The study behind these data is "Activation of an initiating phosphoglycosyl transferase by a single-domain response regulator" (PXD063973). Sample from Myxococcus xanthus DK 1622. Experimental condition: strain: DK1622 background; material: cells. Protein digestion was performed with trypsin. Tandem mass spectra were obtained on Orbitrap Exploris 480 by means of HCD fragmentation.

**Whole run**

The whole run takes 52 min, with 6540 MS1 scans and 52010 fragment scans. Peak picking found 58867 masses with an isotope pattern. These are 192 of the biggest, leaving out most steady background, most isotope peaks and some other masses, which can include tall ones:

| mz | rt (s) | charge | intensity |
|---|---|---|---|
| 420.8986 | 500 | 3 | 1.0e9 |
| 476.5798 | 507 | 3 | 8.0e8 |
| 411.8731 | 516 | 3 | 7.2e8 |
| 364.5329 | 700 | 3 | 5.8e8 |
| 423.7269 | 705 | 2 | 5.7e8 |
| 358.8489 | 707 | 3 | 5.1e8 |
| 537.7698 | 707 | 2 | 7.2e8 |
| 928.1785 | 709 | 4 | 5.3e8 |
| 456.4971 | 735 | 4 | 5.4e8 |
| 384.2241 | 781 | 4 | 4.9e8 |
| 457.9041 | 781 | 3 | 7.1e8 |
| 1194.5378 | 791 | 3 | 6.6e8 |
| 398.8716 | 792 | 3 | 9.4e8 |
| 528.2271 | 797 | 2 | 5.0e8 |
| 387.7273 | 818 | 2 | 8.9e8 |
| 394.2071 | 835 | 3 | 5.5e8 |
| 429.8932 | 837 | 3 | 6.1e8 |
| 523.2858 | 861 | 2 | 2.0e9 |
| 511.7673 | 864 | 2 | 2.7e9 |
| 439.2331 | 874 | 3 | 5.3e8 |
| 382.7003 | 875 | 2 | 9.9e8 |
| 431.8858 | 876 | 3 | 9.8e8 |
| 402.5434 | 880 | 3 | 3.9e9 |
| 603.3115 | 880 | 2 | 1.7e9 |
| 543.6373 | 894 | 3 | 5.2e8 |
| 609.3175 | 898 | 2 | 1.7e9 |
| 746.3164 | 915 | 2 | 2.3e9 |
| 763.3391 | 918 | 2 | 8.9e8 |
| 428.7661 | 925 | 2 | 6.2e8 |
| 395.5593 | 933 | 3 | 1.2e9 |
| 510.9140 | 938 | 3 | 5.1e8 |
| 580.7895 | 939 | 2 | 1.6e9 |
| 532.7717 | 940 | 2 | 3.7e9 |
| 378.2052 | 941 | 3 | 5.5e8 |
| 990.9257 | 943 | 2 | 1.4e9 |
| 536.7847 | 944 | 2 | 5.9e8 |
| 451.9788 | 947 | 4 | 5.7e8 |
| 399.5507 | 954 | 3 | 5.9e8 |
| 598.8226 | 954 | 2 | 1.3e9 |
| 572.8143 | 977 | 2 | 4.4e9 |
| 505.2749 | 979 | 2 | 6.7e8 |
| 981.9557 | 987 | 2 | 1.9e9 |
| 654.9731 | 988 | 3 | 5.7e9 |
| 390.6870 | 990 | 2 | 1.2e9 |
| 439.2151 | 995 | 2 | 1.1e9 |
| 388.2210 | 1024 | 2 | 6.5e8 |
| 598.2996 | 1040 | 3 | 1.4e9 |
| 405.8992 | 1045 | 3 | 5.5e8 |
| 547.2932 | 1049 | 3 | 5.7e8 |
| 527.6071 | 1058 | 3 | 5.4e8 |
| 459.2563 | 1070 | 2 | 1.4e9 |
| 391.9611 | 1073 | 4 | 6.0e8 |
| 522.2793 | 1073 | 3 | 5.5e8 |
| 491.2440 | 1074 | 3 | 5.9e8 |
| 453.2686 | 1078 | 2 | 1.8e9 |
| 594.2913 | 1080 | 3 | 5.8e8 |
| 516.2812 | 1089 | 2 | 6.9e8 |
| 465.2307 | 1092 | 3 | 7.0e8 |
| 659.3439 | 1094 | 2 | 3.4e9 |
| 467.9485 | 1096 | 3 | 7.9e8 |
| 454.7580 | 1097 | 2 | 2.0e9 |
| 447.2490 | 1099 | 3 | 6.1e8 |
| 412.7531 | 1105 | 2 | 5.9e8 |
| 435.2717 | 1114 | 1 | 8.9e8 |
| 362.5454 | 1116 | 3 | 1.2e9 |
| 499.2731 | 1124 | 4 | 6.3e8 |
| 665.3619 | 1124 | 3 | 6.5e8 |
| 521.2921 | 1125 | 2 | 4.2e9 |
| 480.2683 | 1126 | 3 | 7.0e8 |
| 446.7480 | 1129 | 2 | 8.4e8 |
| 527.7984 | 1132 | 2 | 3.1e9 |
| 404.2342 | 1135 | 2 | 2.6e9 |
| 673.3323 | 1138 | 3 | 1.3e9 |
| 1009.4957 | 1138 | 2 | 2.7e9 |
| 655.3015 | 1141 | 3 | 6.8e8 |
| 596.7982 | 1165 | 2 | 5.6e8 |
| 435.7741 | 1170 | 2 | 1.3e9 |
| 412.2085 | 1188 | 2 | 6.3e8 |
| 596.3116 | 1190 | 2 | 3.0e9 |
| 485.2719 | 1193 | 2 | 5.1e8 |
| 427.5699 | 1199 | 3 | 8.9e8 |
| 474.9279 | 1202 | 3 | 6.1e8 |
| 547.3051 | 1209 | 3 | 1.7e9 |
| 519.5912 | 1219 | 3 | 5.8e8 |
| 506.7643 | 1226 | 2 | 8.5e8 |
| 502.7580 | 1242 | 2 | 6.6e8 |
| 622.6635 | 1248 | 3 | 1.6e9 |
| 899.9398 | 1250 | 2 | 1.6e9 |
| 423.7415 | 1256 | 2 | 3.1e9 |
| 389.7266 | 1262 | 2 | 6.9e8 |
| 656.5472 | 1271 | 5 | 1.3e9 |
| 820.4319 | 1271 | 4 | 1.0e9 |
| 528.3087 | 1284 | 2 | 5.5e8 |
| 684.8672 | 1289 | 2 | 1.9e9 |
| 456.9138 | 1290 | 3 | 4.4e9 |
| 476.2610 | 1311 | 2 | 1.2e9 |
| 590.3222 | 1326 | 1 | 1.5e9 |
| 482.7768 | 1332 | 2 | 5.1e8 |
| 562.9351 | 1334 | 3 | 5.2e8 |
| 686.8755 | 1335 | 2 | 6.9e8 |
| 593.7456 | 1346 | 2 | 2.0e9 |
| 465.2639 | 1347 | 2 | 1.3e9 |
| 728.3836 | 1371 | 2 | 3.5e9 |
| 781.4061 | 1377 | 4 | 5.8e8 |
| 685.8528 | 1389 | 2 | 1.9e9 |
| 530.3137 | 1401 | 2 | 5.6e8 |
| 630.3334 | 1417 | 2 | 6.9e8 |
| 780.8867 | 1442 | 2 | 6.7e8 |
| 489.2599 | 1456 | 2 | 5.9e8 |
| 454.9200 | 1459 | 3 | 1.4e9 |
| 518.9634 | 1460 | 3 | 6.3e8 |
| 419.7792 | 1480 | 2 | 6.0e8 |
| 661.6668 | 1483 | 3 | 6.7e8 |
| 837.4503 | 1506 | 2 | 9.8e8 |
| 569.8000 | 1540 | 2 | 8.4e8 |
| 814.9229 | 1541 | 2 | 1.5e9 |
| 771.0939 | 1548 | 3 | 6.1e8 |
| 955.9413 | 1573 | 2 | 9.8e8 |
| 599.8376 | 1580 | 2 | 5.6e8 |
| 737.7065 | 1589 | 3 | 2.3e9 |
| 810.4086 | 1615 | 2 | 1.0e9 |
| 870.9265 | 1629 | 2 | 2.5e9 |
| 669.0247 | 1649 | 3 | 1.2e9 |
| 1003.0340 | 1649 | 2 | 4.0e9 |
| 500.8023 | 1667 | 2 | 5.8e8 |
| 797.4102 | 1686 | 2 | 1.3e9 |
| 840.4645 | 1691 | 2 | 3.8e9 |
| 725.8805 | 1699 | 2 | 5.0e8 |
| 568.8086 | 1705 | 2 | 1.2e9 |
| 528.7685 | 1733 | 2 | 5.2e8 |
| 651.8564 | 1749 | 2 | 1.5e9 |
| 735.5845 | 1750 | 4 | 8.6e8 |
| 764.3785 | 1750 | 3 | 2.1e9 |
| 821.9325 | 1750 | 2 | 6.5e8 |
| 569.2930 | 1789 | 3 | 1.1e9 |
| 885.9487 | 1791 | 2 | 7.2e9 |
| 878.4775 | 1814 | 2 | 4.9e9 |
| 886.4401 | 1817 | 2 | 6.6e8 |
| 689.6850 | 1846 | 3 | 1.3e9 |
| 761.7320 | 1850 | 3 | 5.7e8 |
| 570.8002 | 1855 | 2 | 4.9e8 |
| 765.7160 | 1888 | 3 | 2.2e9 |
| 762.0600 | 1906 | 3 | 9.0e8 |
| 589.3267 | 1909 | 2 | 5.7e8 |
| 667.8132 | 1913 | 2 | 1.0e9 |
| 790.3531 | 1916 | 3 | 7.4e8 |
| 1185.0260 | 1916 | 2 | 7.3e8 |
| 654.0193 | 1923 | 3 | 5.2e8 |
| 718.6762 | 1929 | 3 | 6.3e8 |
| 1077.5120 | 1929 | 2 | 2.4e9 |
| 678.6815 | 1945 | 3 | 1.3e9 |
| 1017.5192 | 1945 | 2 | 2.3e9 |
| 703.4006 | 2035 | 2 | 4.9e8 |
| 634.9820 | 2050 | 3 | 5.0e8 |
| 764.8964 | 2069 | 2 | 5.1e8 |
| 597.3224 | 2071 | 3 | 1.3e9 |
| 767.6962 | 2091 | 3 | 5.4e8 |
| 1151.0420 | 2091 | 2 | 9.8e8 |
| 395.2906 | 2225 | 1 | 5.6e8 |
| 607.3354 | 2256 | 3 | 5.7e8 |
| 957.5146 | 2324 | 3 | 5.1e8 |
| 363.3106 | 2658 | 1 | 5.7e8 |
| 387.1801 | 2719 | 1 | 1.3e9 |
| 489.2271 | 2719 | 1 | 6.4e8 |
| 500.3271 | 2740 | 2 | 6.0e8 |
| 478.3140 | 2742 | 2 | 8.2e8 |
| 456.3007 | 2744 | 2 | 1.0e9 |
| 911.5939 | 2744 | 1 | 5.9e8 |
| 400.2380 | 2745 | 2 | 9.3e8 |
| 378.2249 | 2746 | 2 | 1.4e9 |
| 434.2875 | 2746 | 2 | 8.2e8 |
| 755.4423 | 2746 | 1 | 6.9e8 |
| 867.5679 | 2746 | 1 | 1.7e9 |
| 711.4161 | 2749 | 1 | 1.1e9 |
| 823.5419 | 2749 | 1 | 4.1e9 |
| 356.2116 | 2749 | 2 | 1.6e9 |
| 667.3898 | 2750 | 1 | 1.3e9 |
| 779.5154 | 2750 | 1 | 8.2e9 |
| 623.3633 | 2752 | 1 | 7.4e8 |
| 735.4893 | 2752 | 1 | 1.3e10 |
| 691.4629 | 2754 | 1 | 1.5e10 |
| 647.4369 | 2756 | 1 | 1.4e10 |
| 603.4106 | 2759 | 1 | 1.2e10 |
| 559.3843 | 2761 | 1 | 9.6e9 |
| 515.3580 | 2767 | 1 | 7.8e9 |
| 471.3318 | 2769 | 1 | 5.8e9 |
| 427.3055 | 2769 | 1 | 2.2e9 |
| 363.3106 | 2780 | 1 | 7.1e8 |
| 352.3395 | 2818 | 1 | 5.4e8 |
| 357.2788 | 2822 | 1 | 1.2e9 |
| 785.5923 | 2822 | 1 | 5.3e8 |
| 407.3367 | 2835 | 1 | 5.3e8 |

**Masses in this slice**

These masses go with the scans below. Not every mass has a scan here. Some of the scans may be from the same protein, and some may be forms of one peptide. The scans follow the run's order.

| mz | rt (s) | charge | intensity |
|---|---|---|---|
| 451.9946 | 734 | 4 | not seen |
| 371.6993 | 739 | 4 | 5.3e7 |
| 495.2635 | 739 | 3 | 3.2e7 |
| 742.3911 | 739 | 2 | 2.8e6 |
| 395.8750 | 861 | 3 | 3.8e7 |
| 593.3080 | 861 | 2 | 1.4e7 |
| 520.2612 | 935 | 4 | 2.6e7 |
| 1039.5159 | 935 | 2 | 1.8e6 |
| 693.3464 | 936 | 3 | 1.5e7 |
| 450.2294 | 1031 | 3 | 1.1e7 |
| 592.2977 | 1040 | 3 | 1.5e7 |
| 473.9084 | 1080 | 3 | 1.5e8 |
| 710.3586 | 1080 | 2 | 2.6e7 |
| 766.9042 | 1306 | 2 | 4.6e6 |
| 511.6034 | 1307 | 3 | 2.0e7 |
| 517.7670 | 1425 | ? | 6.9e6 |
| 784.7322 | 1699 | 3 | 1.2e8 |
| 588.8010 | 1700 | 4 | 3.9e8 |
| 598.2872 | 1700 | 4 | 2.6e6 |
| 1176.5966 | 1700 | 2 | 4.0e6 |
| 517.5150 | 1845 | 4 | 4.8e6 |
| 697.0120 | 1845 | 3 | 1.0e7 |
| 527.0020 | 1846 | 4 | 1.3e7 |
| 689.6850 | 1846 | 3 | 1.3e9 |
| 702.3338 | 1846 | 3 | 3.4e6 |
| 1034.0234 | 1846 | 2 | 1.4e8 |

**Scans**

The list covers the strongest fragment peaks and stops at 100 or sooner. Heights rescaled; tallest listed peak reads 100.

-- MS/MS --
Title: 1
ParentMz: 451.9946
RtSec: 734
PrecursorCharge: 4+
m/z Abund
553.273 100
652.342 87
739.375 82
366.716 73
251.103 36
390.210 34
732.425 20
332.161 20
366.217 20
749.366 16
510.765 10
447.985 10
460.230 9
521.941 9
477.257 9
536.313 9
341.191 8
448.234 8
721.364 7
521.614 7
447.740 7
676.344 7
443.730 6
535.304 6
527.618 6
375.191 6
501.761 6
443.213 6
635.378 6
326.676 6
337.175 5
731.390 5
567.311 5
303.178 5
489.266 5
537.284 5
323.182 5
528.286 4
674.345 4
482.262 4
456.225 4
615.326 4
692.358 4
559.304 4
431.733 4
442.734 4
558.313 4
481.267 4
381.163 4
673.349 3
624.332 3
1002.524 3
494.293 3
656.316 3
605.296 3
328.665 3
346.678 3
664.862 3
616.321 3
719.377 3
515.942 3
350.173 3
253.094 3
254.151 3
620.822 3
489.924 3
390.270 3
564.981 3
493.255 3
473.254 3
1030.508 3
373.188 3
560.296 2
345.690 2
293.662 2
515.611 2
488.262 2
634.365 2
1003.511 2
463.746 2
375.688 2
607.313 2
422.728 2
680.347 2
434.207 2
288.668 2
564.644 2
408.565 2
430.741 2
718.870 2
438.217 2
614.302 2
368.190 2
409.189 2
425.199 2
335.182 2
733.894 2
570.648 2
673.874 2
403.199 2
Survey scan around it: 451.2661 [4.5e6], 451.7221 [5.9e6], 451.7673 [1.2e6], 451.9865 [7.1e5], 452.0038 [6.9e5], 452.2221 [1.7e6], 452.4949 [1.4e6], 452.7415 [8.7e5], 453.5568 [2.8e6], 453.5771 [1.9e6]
Top hit: NKPHVNIGT(-h2o)IGHVDHGK
ID confidence: medium, 80%
Close rivals: none
Fragment matches: 749.366 (y7) | 460.230 (b4-NH3) | 477.257 (b4) | 341.191 (y3) | 521.614 (y15^3+) | 447.740 (precursor-NH3^4+) | 375.191 (y7^2+) | 501.761 (y10^2+) | 337.175 (b6-NH3^2+) | 489.266 (y14^3+) | 537.284 (y5-H2O) | 323.182 (y3-H2O) | 674.345 (y6-H2O) | 456.225 (y4) | 615.326 (y12^2+) | 692.358 (y6) | 559.304 (b5-NH3) | 431.733 (y8^2+) | 558.313 (b5-H2O) | 673.349 (b6-NH3) | 1002.524 (y10) | 346.678 (y6^2+) | 664.862 (y13^2+) | 493.255 (y10-NH3^2+) | 473.254 (y9^2+) | 345.690 (b6^2+) | 463.746 (b9-NH3^2+) | 422.728 (y8-H2O^2+) | 288.668 (b5^2+) | 430.741 (b8^2+) | 438.217 (y4-H2O)

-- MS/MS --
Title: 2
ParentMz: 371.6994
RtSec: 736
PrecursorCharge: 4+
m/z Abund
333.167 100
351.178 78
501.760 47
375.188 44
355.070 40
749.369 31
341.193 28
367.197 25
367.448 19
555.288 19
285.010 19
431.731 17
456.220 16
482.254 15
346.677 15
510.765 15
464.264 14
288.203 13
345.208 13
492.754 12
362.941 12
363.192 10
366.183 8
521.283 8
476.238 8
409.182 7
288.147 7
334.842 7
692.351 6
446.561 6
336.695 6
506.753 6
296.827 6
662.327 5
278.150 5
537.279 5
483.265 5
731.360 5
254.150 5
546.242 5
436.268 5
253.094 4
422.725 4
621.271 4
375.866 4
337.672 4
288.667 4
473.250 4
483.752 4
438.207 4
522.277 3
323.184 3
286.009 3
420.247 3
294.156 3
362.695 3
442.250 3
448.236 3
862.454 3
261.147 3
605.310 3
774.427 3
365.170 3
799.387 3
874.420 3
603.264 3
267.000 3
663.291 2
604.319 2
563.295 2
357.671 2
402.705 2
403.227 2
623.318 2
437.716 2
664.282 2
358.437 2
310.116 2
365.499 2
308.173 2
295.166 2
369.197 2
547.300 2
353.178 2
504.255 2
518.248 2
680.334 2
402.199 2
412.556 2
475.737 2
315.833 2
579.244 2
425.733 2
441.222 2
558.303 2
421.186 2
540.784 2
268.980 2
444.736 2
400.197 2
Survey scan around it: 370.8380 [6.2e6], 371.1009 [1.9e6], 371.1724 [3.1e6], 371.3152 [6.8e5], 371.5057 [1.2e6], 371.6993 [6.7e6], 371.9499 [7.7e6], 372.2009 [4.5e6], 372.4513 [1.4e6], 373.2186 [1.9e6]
Top hit: HVNIGTIGHVDHGK
ID confidence: high, 99%
Close rivals: none
Fragment matches: 333.167 (b3-H2O) | 351.178 (b3) | 501.760 (y10-H2O^2+) | 375.188 (y7^2+) | 749.369 (y7) | 341.193 (y3) | 367.197 (precursor-H2O^4+) | 367.448 (precursor-H2O^4+ M+1) | 555.288 (y5) | 431.731 (y8^2+) | 456.220 (y4) | 482.254 (y9^2+) | 346.677 (y6^2+) | 510.765 (y10^2+) | 464.264 (b4) | 366.183 (y7-H2O^2+) | 521.283 (b5) | 409.182 (int(GHVD)) | 692.351 (y6) | 446.561 (b13^3+) | 278.150 (y5^2+) | 537.279 (y5-H2O) | 731.360 (y7-H2O) | 436.268 (a4) | 253.094 (int(DH)) | 422.725 (y8-H2O^2+) | 337.672 (y6-H2O^2+) | 473.250 (y9-H2O^2+) | 438.207 (y4-H2O) | 323.184 (a3) | 294.156 (int(GHV)) | 862.454 (y8) | 261.147 (b5^2+) | 605.310 (b6-NH3) | 774.427 (b8-H2O) | 604.319 (b6-H2O) | 563.295 (b11-H2O^2+) | 310.116 (int(DHG)) | 308.173 (int(IGH)) | 504.255 (b5-NH3) | 558.303 (y11-H2O^2+)

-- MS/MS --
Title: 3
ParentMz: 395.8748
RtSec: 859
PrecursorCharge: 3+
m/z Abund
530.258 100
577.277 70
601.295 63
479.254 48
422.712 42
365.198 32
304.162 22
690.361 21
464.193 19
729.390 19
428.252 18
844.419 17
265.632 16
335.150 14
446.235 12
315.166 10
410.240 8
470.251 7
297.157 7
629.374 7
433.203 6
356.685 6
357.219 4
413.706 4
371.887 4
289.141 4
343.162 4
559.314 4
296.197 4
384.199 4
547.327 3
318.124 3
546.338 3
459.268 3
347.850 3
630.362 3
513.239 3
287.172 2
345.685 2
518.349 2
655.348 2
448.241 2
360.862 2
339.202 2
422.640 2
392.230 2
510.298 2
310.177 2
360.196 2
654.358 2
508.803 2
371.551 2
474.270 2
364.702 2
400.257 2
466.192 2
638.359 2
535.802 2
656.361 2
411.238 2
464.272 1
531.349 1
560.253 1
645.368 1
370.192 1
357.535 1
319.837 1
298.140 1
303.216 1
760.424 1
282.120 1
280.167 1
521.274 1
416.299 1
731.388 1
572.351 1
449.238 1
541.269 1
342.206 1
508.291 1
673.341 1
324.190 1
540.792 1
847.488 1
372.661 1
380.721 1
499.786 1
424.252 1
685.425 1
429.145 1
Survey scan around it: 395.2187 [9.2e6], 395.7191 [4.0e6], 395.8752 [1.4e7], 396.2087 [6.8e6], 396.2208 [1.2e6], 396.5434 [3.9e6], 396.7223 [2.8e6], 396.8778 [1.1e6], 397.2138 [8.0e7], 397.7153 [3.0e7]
Top hit: DLIDKAPEER
ID confidence: high, 99%
Close rivals: none
Fragment matches: 530.258 (y4) | 601.295 (y5) | 479.254 (y8^2+) | 422.712 (y7^2+) | 365.198 (y6^2+) | 304.162 (y2) | 729.390 (y6) | 428.252 (int(IDKA)) | 844.419 (y7) | 265.632 (y4^2+) | 315.166 (int(DKA)) | 470.251 (y8-H2O^2+) | 433.203 (y3) | 356.685 (y6-NH3^2+) | 413.706 (y7-H2O^2+) | 535.802 (y9^2+) | 656.361 (b6) | 357.535 (y9^3+) | 319.837 (y8^3+) | 298.140 (int(APE)) | 342.206 (b3) | 324.190 (b3-H2O)

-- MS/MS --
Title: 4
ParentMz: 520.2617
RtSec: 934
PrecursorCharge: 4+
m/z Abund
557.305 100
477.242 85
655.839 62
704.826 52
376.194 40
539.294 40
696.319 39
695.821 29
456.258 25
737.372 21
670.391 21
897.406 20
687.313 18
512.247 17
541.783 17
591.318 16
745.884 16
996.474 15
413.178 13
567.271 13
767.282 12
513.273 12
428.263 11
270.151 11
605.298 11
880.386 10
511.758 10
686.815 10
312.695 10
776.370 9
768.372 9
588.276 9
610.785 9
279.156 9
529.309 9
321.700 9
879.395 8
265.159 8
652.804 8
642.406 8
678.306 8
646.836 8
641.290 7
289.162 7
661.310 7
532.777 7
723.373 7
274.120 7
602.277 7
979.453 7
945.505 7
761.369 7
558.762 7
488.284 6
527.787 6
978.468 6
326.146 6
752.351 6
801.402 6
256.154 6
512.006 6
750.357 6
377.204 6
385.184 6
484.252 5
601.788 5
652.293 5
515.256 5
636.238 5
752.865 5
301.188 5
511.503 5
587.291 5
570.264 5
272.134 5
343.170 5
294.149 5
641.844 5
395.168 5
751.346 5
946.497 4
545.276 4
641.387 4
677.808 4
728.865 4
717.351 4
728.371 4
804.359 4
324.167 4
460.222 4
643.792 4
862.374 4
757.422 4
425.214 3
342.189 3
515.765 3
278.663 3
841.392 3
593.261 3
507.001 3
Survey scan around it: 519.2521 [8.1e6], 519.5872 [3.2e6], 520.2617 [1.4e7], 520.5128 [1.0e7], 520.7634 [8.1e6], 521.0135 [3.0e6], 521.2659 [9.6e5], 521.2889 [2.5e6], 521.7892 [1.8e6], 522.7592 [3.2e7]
Top hit: ERGITISTSHVEYQTSNR
ID confidence: high, 99%
Close rivals: none
Fragment matches: 557.305 (b5) | 477.242 (y4) | 655.839 (b12^2+) | 704.826 (y12^2+) | 376.194 (y3) | 539.294 (b5-H2O) | 696.319 (y12-NH3^2+) | 695.821 (y12-H2O^2+) | 456.258 (b4) | 737.372 (b13^2+) | 670.391 (b6) | 897.406 (y7) | 541.783 (b10^2+) | 591.318 (b11^2+) | 996.474 (y8) | 413.178 (int(STSH)) | 567.271 (y9^2+) | 428.263 (a4) | 270.151 (b5-H2O^2+) | 605.298 (y5) | 880.386 (y7-NH3) | 768.372 (y6) | 588.276 (y5-NH3) | 610.785 (y10^2+) | 279.156 (b5^2+) | 529.309 (a5) | 879.395 (y7-H2O) | 652.804 (y11-NH3^2+) | 646.836 (b12-H2O^2+) | 289.162 (y2) | 661.310 (y11^2+) | 532.777 (b10-H2O^2+) | 602.277 (y10-NH3^2+) | 979.453 (y8-NH3) | 945.505 (b9) | 761.369 (y13^2+) | 558.762 (y9-NH3^2+) | 978.468 (y8-H2O) | 326.146 (b3-NH3) | 801.402 (b14^2+) | 750.357 (y6-H2O) | 601.788 (y10-H2O^2+) | 587.291 (y5-H2O) | 272.134 (y2-NH3) | 343.170 (b3) | 294.149 (y5-H2O^2+) | 728.865 (b13-NH3^2+) | 728.371 (b13-H2O^2+) | 324.167 (int(SHV)) | 757.422 (b7) | 425.214 (int(TSHV)) | 515.765 (precursor-H2O^4+)

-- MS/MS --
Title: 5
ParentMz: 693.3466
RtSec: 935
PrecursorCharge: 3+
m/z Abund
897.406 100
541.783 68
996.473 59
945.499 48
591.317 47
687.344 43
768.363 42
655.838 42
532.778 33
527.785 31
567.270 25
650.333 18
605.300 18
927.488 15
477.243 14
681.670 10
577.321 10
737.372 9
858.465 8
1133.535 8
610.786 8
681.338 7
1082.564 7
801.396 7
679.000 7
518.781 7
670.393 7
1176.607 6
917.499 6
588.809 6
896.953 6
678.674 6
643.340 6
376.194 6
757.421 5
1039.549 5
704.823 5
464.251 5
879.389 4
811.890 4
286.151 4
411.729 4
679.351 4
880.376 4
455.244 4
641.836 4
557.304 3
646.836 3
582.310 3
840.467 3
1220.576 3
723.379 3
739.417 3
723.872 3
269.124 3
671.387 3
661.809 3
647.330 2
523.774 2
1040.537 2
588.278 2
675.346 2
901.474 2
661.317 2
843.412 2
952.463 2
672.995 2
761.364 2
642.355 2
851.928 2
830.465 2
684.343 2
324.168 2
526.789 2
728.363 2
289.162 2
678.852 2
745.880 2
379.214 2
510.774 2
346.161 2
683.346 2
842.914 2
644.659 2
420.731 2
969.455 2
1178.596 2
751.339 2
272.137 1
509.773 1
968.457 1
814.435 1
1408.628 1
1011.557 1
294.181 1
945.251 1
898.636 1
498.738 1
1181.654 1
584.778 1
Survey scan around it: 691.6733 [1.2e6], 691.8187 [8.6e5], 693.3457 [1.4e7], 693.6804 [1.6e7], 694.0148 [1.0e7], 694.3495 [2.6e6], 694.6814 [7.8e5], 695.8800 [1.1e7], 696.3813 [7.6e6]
The same neutral mass as scan 4, in a different charge state and at about the same time. Shared peaks include that scan's y6, y7, y8, y9^2+, y10^2+, y11^2+, y12^2+ and y13^2+.
Top hit: ERGITISTSHVEYQTSNR
ID confidence: high, 99%
Close rivals: none
Fragment matches: 897.406 (y7) | 541.783 (b10^2+) | 996.473 (y8) | 945.499 (b9) | 591.317 (b11^2+) | 687.344 (precursor-H2O^3+) | 768.363 (y6) | 655.838 (b12^2+) | 532.778 (b10-H2O^2+) | 567.270 (y9^2+) | 650.333 (y17^3+) | 605.300 (y5) | 927.488 (b9-H2O) | 477.243 (y4) | 737.372 (b13^2+) | 858.465 (b8) | 1133.535 (y9) | 610.786 (y10^2+) | 1082.564 (b10) | 801.396 (b14^2+) | 670.393 (b6) | 917.499 (a9) | 896.953 (y16^2+) | 376.194 (y3) | 757.421 (b7) | 704.823 (y12^2+) | 464.251 (b9-H2O^2+) | 879.389 (y7-H2O) | 811.890 (y14^2+) | 286.151 (b2) | 880.376 (y7-NH3) | 557.304 (b5) | 646.836 (b12-H2O^2+) | 582.310 (b11-H2O^2+) | 1220.576 (y10) | 739.417 (b7-H2O) | 269.124 (b2-NH3) | 647.330 (b12-NH3^2+) | 588.278 (y5-NH3) | 661.317 (y11^2+) | 843.412 (b15-NH3^2+) | 952.463 (b17^2+) | 761.364 (y13^2+) | 851.928 (b15^2+) | 324.168 (int(SHV)) | 728.363 (b13-H2O^2+) | 289.162 (y2) | 379.214 (b7^2+) | 842.914 (b15-H2O^2+) | 420.731 (b8-H2O^2+) | 751.339 (y6-NH3) | 272.137 (y2-NH3) | 498.738 (y8^2+)

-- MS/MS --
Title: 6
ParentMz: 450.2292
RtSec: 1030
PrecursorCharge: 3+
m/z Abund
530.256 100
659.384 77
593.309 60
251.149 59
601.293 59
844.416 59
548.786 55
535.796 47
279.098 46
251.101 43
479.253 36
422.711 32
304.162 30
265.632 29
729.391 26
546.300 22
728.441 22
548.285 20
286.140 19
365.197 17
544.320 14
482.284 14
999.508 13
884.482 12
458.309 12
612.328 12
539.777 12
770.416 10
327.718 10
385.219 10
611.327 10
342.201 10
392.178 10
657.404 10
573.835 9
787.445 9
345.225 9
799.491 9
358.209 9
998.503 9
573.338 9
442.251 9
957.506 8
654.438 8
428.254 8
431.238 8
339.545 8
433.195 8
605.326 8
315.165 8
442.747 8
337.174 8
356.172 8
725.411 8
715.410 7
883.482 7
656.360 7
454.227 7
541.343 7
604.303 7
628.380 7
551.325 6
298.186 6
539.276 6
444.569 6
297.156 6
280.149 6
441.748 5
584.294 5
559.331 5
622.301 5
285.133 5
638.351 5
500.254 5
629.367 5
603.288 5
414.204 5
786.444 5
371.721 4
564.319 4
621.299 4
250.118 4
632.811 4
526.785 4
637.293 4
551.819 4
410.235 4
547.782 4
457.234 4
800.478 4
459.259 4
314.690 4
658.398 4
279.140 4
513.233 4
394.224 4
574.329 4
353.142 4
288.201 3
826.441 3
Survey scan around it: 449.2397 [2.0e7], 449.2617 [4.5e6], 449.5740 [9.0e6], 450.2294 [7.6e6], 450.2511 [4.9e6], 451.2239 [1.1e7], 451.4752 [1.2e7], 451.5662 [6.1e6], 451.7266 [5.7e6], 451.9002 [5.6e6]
Against scan 3, the neutral mass is about 163.06 Da heavier. Recurring here: scan 3's y4^2+, y5, y6, y6^2+, y7, y7^2+, y8^2+ and y9^2+.
Top hit: YDLIDKAPEER
ID confidence: high, 99%
Close rivals: none
Fragment matches: 530.256 (y4) | 593.309 (y10^2+) | 601.293 (y5) | 844.416 (y7) | 535.796 (y9^2+) | 279.098 (b2) | 251.101 (a2) | 479.253 (y8^2+) | 422.711 (y7^2+) | 304.162 (y2) | 265.632 (y4^2+) | 729.391 (y6) | 365.197 (y6^2+) | 342.201 (int(DLI)) | 392.178 (b3) | 957.506 (y8) | 315.165 (int(DKA)) | 526.785 (y9-H2O^2+) | 513.233 (y4-NH3)

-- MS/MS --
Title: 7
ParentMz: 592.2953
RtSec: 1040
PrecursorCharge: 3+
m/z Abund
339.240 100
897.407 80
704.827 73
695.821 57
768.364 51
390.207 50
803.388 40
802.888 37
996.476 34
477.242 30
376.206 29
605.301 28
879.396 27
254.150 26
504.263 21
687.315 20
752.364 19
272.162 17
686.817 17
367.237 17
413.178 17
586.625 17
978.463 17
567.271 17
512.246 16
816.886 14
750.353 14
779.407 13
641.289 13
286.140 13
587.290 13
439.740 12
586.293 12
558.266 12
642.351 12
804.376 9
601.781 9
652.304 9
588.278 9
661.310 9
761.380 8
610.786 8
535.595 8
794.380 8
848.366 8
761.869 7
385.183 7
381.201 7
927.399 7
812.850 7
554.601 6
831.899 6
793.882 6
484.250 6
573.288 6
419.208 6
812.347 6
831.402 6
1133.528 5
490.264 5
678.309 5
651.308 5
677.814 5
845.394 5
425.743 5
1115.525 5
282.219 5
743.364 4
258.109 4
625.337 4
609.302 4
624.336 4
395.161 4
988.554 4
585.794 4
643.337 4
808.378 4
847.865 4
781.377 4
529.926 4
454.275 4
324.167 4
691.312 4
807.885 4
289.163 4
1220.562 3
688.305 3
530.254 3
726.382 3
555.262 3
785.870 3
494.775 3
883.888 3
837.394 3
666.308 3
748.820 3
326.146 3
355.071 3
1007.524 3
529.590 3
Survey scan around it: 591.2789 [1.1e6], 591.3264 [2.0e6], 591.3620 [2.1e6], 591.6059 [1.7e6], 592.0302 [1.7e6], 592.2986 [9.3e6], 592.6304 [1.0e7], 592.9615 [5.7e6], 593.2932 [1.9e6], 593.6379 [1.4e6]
Top hit: unknown

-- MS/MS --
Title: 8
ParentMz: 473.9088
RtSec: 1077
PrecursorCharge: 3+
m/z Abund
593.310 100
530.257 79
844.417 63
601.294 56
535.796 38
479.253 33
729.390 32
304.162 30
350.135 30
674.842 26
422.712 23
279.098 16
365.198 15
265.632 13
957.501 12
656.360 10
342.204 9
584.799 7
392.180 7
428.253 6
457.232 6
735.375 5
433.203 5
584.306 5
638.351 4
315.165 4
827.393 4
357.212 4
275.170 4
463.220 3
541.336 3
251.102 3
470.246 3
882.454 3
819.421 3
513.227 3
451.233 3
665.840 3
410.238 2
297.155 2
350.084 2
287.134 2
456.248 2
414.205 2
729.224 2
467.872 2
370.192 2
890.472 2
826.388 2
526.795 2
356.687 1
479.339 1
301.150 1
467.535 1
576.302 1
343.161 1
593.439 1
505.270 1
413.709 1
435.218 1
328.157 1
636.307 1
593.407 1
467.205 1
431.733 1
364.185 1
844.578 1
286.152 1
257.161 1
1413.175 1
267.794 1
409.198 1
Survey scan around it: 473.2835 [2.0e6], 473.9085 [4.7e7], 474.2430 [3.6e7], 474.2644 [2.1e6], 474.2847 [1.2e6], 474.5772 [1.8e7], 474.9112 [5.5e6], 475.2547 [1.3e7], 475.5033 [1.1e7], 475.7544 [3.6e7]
Against scan 6, the neutral mass is about 71.04 Da heavier. Recurring here: scan 6's y6, y6^2+, y7, y7^2+, y8, y8^2+, y9^2+ and y10^2+. Shifted by that mass: scan 6's b2 to 350.135 (b3 here), b3 to 463.220 (b4 here).
Top hit: AYDLIDKAPEER
ID confidence: high, 99%
Close rivals: none
Fragment matches: 593.310 (y10^2+) | 530.257 (y4) | 844.417 (y7) | 601.294 (y5) | 535.796 (y9^2+) | 479.253 (y8^2+) | 729.390 (y6) | 304.162 (y2) | 350.135 (b3) | 674.842 (y11^2+) | 422.712 (y7^2+) | 279.098 (int(YD)) | 365.198 (y6^2+) | 265.632 (y4^2+) | 957.501 (y8) | 342.204 (int(DLI)) | 584.799 (y10-NH3^2+) | 392.180 (int(YDL)) | 428.253 (int(IDKA)) | 457.232 (int(DLID)) | 433.203 (y3) | 584.306 (y10-H2O^2+) | 315.165 (int(DKA)) | 827.393 (y7-NH3) | 357.212 (int(IDK)) | 463.220 (b4) | 251.102 (int(YD-CO)) | 470.246 (y8-H2O^2+) | 819.421 (b7) | 513.227 (y4-NH3) | 665.840 (y11-H2O^2+) | 287.134 (y2-NH3) | 526.795 (y9-H2O^2+) | 356.687 (y6-NH3^2+) | 301.150 (y5^2+) | 576.302 (b5) | 413.709 (y7-H2O^2+) | 286.152 (y2-H2O)

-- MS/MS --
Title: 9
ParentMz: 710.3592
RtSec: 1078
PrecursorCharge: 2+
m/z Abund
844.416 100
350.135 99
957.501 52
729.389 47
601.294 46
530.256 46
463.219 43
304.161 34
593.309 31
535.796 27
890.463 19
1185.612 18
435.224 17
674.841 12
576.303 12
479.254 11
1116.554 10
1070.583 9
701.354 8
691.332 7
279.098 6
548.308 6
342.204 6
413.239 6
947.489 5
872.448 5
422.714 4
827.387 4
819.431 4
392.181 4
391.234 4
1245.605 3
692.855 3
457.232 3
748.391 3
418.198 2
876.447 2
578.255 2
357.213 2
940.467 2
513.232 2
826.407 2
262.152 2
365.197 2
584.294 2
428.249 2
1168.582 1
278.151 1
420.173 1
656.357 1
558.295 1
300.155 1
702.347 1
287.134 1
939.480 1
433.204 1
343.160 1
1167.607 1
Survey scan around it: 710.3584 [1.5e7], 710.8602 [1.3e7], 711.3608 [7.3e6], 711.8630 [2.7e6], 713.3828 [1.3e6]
Same neutral mass as scan 8, at another charge and at about the same time. Shared peaks include scan 8's y6^2+, y7, y7^2+, y8, y8^2+, y9^2+, y10^2+ and y11^2+.
Top hit: AYDLIDKAPEER
ID confidence: high, 99%
Close rivals: none
Fragment matches: 844.416 (y7) | 350.135 (b3) | 957.501 (y8) | 729.389 (y6) | 601.294 (y5) | 530.256 (y4) | 463.219 (b4) | 304.161 (y2) | 593.309 (y10^2+) | 535.796 (y9^2+) | 890.463 (b8) | 1185.612 (y10) | 435.224 (a4) | 674.841 (y11^2+) | 576.303 (b5) | 479.254 (y8^2+) | 1116.554 (b10) | 1070.583 (y9) | 701.354 (precursor-H2O^2+) | 691.332 (b6) | 279.098 (int(YD)) | 548.308 (a5) | 342.204 (int(DLI)) | 872.448 (b8-H2O) | 422.714 (y7^2+) | 827.387 (y7-NH3) | 819.431 (b7) | 392.181 (int(YDL)) | 1245.605 (b11) | 457.232 (int(DLID)) | 357.213 (int(IDK)) | 940.467 (y8-NH3) | 513.232 (y4-NH3) | 826.407 (y7-H2O) | 365.197 (y6^2+) | 428.249 (int(IDKA)) | 1168.582 (y10-NH3) | 558.295 (b5-H2O) | 287.134 (y2-NH3) | 433.204 (y3) | 1167.607 (y10-H2O)

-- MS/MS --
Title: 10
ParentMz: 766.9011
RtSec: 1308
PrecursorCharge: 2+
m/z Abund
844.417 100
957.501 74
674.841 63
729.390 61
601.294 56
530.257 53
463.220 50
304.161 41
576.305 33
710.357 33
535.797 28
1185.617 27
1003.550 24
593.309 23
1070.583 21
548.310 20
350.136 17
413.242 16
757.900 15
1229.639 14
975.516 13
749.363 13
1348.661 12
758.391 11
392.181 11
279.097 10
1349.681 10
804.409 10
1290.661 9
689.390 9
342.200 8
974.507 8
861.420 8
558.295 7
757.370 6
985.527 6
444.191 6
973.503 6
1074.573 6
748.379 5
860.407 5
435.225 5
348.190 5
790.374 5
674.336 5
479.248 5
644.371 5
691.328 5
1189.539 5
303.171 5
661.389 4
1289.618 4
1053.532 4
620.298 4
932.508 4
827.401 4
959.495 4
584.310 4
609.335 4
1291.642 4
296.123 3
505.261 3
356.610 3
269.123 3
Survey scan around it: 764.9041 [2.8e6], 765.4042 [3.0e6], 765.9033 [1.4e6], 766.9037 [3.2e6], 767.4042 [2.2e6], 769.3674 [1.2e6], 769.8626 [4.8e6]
Relative to scan 8, the neutral mass is about 113.08 Da heavier. Recurring here: scan 8's y5, y6, y7, y8, y8^2+, y9^2+, y10^2+ and y11^2+. Shifted by that mass: scan 8's b3 to 463.220 (b4 here), b4 to 576.305 (b5 here), b5 to 689.390 (b6 here), b7 to 932.508 (b8 here).
Top hit: LAYDLIDKAPEER
ID confidence: high, 99%
Close rivals: none
Fragment matches: 844.417 (y7) | 957.501 (y8) | 674.841 (y11^2+) | 729.390 (y6) | 601.294 (y5) | 530.257 (y4) | 463.220 (b4) | 304.161 (y2) | 576.305 (b5) | 710.357 (y12^2+) | 535.797 (y9^2+) | 1185.617 (y10) | 1003.550 (b9) | 593.309 (y10^2+) | 1070.583 (y9) | 548.310 (a5) | 350.136 (int(AYD)) | 757.900 (precursor-H2O^2+) | 1229.639 (b11) | 1348.661 (y11) | 758.391 (precursor-NH3^2+) | 392.181 (int(YDL)) | 279.097 (int(YD)) | 804.409 (b7) | 689.390 (b6) | 342.200 (int(DLI)) | 558.295 (b5-H2O) | 985.527 (b9-H2O) | 435.225 (a4) | 348.190 (b3) | 479.248 (y8^2+) | 661.389 (a6) | 932.508 (b8) | 827.401 (y7-NH3) | 584.310 (y10-H2O^2+)

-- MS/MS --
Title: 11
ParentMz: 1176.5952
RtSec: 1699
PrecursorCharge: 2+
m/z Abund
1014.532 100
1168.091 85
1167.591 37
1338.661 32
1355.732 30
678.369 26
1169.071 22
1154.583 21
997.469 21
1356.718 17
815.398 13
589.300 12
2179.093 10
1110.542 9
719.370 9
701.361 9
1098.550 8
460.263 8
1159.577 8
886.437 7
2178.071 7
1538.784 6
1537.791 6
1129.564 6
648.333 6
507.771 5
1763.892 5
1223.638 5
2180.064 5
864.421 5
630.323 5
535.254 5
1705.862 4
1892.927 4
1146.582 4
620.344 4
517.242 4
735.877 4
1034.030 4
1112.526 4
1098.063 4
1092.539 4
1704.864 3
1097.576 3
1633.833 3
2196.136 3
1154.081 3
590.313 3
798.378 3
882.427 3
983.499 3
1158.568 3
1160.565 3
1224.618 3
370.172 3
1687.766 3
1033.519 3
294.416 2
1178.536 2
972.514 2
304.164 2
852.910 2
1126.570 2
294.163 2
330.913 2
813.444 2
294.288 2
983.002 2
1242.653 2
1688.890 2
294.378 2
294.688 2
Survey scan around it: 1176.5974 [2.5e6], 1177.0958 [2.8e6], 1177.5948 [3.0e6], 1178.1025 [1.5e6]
Top hit: TGGATFLAYDLIDKAPEERER
ID confidence: high, 99%
Close rivals: none
Fragment matches: 1014.532 (y8) | 1168.091 (precursor-NH3^2+) | 1167.591 (precursor-H2O^2+) | 1338.661 (b13) | 1355.732 (y11) | 678.369 (y11^2+) | 997.469 (b10) | 815.398 (y6) | 589.300 (y4) | 2179.093 (b20 M+1) | 1110.542 (b11) | 719.370 (b8) | 701.361 (b8-H2O) | 460.263 (y3) | 886.437 (y7) | 2178.071 (b20) | 1538.784 (b15 M+1) | 1537.791 (b15) | 1129.564 (y9) | 648.333 (b7) | 1763.892 (b17) | 1223.638 (b12) | 864.421 (b9-H2O) | 630.323 (b7-H2O) | 535.254 (b6) | 1705.862 (y14 M+1) | 1892.927 (b18) | 620.344 (a7) | 517.242 (b6-H2O) | 735.877 (y12^2+) | 1034.030 (y17^2+ M+1) | 1112.526 (y9-NH3) | 1092.539 (b11-H2O) | 1704.864 (y14) | 1097.576 (y19^2+) | 1633.833 (y13) | 798.378 (y6-NH3) | 882.427 (b9) | 983.499 (y16^2+ M+1) | 1224.618 (y10-H2O) | 370.172 (b5-H2O) | 1033.519 (y17^2+) | 304.164 (y2) | 983.002 (y16^2+) | 1242.653 (y10)

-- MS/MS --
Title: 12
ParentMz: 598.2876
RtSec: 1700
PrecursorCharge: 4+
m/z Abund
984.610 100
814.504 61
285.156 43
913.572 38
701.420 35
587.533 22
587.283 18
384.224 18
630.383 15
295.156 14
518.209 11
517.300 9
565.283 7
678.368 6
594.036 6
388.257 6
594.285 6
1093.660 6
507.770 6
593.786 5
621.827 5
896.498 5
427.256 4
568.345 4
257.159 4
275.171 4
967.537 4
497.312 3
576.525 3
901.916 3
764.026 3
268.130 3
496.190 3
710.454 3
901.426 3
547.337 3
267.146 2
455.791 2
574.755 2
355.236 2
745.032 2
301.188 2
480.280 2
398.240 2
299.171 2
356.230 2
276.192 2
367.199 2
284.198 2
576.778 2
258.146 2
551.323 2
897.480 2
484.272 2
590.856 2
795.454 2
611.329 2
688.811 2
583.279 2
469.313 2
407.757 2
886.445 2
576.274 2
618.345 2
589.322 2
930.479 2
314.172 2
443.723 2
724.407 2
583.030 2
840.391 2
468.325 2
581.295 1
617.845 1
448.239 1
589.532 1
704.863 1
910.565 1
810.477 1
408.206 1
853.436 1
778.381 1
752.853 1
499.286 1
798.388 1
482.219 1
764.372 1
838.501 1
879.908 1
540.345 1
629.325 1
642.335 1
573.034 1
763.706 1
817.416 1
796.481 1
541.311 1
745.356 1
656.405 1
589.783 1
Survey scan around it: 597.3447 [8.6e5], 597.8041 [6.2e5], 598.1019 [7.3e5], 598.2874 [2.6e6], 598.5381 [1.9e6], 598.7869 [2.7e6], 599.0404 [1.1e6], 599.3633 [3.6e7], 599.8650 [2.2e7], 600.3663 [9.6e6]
Top hit: TGGATFLAYDLIDKAPEERER + a calcium ion in place of two protons (+37.947 Da) (site open)
ID confidence: low, 40%
Close rivals: none
Fragment matches: 295.156 (y4^2+) | 565.283 (y9^2+) | 678.368 (y11^2+) | 594.036 (precursor-NH3^4+) | 594.285 (precursor-NH3^4+ M+1) | 507.770 (y8^2+) | 593.786 (precursor-H2O^4+) | 621.827 (y10^2+) | 901.426 (b17^2+) | 886.445 (y7) | 443.723 (y7^2+) | 408.206 (y6^2+) | 752.853 (b14^2+) | 763.706 (y20^3+)

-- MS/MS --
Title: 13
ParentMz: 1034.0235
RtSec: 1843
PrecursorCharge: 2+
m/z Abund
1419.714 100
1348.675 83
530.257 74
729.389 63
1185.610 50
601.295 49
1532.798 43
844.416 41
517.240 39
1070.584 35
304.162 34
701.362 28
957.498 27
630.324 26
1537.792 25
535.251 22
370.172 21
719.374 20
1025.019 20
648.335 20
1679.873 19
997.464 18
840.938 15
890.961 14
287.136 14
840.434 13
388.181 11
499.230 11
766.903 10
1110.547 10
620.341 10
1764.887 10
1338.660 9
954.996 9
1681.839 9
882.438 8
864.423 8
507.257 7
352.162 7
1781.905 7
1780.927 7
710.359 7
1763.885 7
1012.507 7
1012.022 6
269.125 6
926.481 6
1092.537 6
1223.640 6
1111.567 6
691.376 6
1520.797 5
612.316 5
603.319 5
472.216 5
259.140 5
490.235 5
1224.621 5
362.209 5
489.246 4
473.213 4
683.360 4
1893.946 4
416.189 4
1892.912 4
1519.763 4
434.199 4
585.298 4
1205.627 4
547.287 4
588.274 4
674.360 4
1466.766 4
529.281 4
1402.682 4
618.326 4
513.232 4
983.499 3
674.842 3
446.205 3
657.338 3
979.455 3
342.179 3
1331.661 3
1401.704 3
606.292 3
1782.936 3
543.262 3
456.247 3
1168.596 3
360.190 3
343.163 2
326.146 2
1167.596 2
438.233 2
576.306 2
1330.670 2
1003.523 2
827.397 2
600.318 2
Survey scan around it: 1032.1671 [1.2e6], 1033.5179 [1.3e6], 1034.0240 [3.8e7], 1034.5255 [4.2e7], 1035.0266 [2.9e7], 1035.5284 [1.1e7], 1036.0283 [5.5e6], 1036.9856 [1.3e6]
Against scan 11, this peptide measures about 285.14 Da lighter. The peaks in common include scan 11's b9, b10, b11, b12, b13, b15, b17 and y2. Shifted by that mass: scan 11's y6 to 530.257 (y4 here), y7 to 601.295 (y5 here), y8 to 729.389 (y6 here), y9 to 844.416 (y7 here), y10 to 957.498 (y8 here).
Top hit: TGGATFLAYDLIDKAPEER
ID confidence: high, 99%
Close rivals: none
Fragment matches: 1419.714 (y12) | 1348.675 (y11) | 530.257 (y4) | 729.389 (y6) | 1185.610 (y10) | 601.295 (y5) | 1532.798 (y13) | 844.416 (y7) | 517.240 (b6-H2O) | 1070.584 (y9) | 304.162 (y2) | 701.362 (b8-H2O) | 957.498 (y8) | 630.324 (b7-H2O) | 1537.792 (b15) | 535.251 (b6) | 370.172 (b5-H2O) | 719.374 (b8) | 1025.019 (precursor-H2O^2+) | 648.335 (b7) | 1679.873 (y14) | 997.464 (b10) | 840.938 (y14^2+ M+1) | 890.961 (y15^2+) | 287.136 (b4) | 840.434 (y14^2+) | 388.181 (b5) | 766.903 (y13^2+) | 1110.547 (b11) | 620.341 (a7) | 1764.887 (b17 M+1) | 1338.660 (b13) | 954.996 (y17^2+) | 882.438 (b9) | 864.423 (b9-H2O) | 507.257 (a6) | 1780.927 (y15) | 710.359 (y12^2+) | 1763.885 (b17) | 269.125 (b4-H2O) | 926.481 (y16^2+) | 1092.537 (b11-H2O) | 1223.640 (b12) | 691.376 (a8) | 259.140 (a4) | 362.209 (int(TFL)) | 1205.627 (b12-H2O) | 1466.766 (b14) | 1402.682 (y12-NH3) | 513.232 (y4-NH3) | 983.499 (y18^2+) | 674.842 (y11^2+) | 979.455 (b10-H2O) | 1331.661 (y11-NH3) | 1401.704 (y12-H2O) | 1168.596 (y10-NH3) | 360.190 (a5) | 1167.596 (y10-H2O) | 1330.670 (y11-H2O) | 827.397 (y7-NH3)

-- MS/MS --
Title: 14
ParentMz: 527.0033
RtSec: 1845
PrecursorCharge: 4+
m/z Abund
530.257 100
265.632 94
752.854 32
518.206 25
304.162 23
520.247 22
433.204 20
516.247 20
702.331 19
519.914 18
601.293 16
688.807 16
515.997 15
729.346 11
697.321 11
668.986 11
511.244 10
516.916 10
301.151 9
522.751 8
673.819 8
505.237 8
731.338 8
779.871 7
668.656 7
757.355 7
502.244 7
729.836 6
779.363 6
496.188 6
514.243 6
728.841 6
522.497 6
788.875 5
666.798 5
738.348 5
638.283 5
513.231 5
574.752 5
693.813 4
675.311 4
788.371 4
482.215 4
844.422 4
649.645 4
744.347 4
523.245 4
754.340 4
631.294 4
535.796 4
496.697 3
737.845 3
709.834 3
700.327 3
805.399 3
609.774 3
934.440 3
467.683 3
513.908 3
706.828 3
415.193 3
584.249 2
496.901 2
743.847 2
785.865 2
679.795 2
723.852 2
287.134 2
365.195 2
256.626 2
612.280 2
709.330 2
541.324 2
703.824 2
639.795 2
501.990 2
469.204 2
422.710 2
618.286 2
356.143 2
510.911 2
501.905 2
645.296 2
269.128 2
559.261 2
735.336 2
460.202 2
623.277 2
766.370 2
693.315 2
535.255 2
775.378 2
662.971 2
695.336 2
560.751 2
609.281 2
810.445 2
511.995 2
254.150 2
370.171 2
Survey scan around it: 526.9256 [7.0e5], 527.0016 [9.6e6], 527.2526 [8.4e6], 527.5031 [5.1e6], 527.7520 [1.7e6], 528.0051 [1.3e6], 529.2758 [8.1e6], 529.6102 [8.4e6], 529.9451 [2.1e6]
Against scan 13, this peptide measures about 37.95 Da heavier. Shared peaks include that scan's b4, b6, y2, y4, y5 and y7. Shifted by that mass, divided by the ion's charge: that scan's y11^2+ to 693.813, y12^2+ to 729.346, y13^2+ to 785.865.
Top hit: TGGATFLAYDLIDKAPEER and a potassium ion in place of a proton (+37.956 Da), position not fixed by the fragments
ID confidence: fairly high, 90%
Close rivals: none
Fragment matches: 530.257 (y4) | 265.632 (y4^2+) | 752.854 (b14^2+) | 304.162 (y2) | 433.204 (y3) | 702.331 (precursor^3+) | 601.293 (y5) | 729.346 (y12^2+) | 668.986 (y18^3+ M+1) | 301.151 (y5^2+) | 522.751 (precursor-NH3^4+) | 779.871 (b15-NH3^2+) | 668.656 (y18^3+) | 779.363 (b15-H2O^2+) | 522.497 (precursor-H2O^4+) | 788.875 (b15^2+ M+1) | 513.231 (y4-NH3) | 693.813 (y11^2+) | 788.371 (b15^2+) | 844.422 (y7) | 649.645 (y17^3+) | 744.347 (b14-NH3^2+) | 535.796 (y9^2+) | 415.193 (y3-H2O) | 743.847 (b14-H2O^2+) | 785.865 (y13^2+) | 287.134 (b4) | 365.195 (y6^2+) | 256.626 (y4-H2O^2+) | 612.280 (y10^2+) | 422.710 (y7^2+) | 356.143 (int(PEE)) | 269.128 (b4-H2O) | 535.255 (b6) | 370.171 (b5-H2O)

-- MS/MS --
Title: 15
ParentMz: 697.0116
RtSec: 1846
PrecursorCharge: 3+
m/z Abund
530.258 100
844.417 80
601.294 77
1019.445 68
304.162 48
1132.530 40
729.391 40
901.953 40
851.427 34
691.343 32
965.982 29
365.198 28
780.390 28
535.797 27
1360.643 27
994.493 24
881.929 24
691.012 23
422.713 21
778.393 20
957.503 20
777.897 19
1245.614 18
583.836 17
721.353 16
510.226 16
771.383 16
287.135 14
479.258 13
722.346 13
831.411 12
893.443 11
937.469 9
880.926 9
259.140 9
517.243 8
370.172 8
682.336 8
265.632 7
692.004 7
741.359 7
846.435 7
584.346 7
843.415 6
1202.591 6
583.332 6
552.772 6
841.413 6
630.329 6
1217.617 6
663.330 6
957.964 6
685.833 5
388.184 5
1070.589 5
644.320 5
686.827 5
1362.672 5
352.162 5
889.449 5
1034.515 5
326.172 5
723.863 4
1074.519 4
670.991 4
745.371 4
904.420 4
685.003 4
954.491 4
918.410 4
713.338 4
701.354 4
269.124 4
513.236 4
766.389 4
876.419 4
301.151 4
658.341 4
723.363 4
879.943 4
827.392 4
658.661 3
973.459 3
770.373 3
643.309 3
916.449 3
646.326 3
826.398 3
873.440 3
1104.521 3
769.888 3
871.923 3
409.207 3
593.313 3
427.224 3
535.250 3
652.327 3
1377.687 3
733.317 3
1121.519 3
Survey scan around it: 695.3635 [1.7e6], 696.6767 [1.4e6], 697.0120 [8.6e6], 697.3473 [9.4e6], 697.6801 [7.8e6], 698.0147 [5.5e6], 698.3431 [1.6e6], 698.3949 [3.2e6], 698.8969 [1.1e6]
Top hit: unidentified

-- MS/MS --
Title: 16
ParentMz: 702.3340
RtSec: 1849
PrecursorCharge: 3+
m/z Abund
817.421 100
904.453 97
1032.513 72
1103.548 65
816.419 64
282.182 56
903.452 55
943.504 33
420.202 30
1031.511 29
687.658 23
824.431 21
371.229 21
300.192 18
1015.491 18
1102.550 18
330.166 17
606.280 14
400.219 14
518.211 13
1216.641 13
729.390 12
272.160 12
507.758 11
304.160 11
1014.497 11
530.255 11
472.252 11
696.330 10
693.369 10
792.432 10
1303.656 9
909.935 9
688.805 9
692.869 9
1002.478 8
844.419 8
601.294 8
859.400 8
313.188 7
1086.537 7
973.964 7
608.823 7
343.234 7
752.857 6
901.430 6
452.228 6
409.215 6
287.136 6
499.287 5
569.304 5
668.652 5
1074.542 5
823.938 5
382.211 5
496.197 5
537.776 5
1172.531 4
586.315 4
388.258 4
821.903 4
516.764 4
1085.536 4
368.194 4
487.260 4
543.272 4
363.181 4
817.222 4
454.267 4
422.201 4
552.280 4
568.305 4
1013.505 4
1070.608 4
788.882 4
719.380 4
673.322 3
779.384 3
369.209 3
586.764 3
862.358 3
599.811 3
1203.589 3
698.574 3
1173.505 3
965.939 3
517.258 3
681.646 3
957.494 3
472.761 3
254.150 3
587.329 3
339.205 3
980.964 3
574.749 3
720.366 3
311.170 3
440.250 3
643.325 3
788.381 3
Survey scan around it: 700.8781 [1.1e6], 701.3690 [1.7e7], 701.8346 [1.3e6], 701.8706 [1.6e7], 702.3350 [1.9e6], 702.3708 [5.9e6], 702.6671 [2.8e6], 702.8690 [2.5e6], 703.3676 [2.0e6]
Top hit: TGGATFLAYDLIDKAPEER with a calcium ion in place of two protons (+37.947 Da); the site is not settled
ID confidence: low, 40%
Close rivals: none
Fragment matches: 729.390 (y6) | 304.160 (y2) | 530.255 (y4) | 696.330 (precursor-H2O^3+) | 909.935 (y15^2+) | 1002.478 (y18^2+) | 844.419 (y7) | 601.294 (y5) | 859.400 (y14^2+) | 973.964 (y17^2+) | 752.857 (b14^2+) | 901.430 (b17^2+) | 287.136 (b4) | 668.652 (y18^3+) | 788.882 (b15^2+ M+1) | 719.380 (b8) | 965.939 (b18^2+) | 957.494 (y8) | 788.381 (b15^2+)

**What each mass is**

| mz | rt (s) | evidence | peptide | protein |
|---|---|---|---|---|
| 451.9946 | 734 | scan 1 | NKPHVNIGT(-h2o)IGHVDHGK (uncertain) | tuf1 (or a close relative), if the peptide is right |
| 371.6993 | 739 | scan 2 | HVNIGTIGHVDHGK | tuf1 (or a close relative) |
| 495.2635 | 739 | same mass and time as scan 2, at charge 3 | HVNIGTIGHVDHGK | tuf1 (or a close relative) |
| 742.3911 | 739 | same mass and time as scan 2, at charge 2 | HVNIGTIGHVDHGK | tuf1 (or a close relative) |
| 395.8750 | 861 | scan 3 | DLIDKAPEER | tuf1 (or a close relative) |
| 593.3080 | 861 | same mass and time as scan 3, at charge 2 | DLIDKAPEER | tuf1 (or a close relative) |
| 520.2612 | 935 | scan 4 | ERGITISTSHVEYQTSNR | tuf1 (or a close relative) |
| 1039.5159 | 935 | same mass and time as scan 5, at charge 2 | ERGITISTSHVEYQTSNR | tuf1 (or a close relative) |
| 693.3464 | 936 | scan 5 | ERGITISTSHVEYQTSNR | tuf1 (or a close relative) |
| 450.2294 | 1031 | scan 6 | YDLIDKAPEER | tuf1 (or a close relative) |
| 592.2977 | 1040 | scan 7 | unassigned | - |
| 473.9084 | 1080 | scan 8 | AYDLIDKAPEER | tuf1 (or a close relative) |
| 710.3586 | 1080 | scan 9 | AYDLIDKAPEER | tuf1 (or a close relative) |
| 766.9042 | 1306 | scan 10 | LAYDLIDKAPEER | tuf1 (or a close relative) |
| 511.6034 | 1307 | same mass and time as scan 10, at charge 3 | LAYDLIDKAPEER | tuf1 (or a close relative) |
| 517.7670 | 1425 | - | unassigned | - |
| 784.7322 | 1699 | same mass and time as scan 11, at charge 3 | TGGATFLAYDLIDKAPEERER | tuf1 (or a close relative) |
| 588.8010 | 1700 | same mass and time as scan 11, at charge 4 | TGGATFLAYDLIDKAPEERER | tuf1 (or a close relative) |
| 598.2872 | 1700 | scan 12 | TGGATFLAYDLIDKAPEERER and a calcium ion in place of two protons (+37.947 Da), position not fixed by the fragments (only a guess) | tuf1 (or a close relative), if the peptide is right |
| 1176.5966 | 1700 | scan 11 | TGGATFLAYDLIDKAPEERER | tuf1 (or a close relative) |
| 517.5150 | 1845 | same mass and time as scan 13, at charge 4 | TGGATFLAYDLIDKAPEER | tuf1 (or a close relative) |
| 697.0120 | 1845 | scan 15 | unassigned | - |
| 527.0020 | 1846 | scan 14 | TGGATFLAYDLIDKAPEER, carrying a potassium ion in place of a proton (+37.956 Da) at an undetermined site | tuf1 (or a close relative) |
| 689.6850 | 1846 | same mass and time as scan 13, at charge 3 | TGGATFLAYDLIDKAPEER | tuf1 (or a close relative) |
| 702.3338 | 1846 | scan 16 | TGGATFLAYDLIDKAPEER, carrying a calcium ion in place of two protons (+37.947 Da) at an undetermined site (only a guess) | tuf1 (or a close relative), if the peptide is right |
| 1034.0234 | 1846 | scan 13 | TGGATFLAYDLIDKAPEER | tuf1 (or a close relative) |

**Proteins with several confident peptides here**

- Scans 2, 3, 4, 5, 6, 8, 9, 10, 11, 13 and 14: 8 peptides of Elongation factor Tu 1 (tuf1, Q1D7V1). These scans cover residues 12-25 and 39-75 of its 396 residues. Each could also come from a close relative. Scans 1, 12 and 16 may belong here too.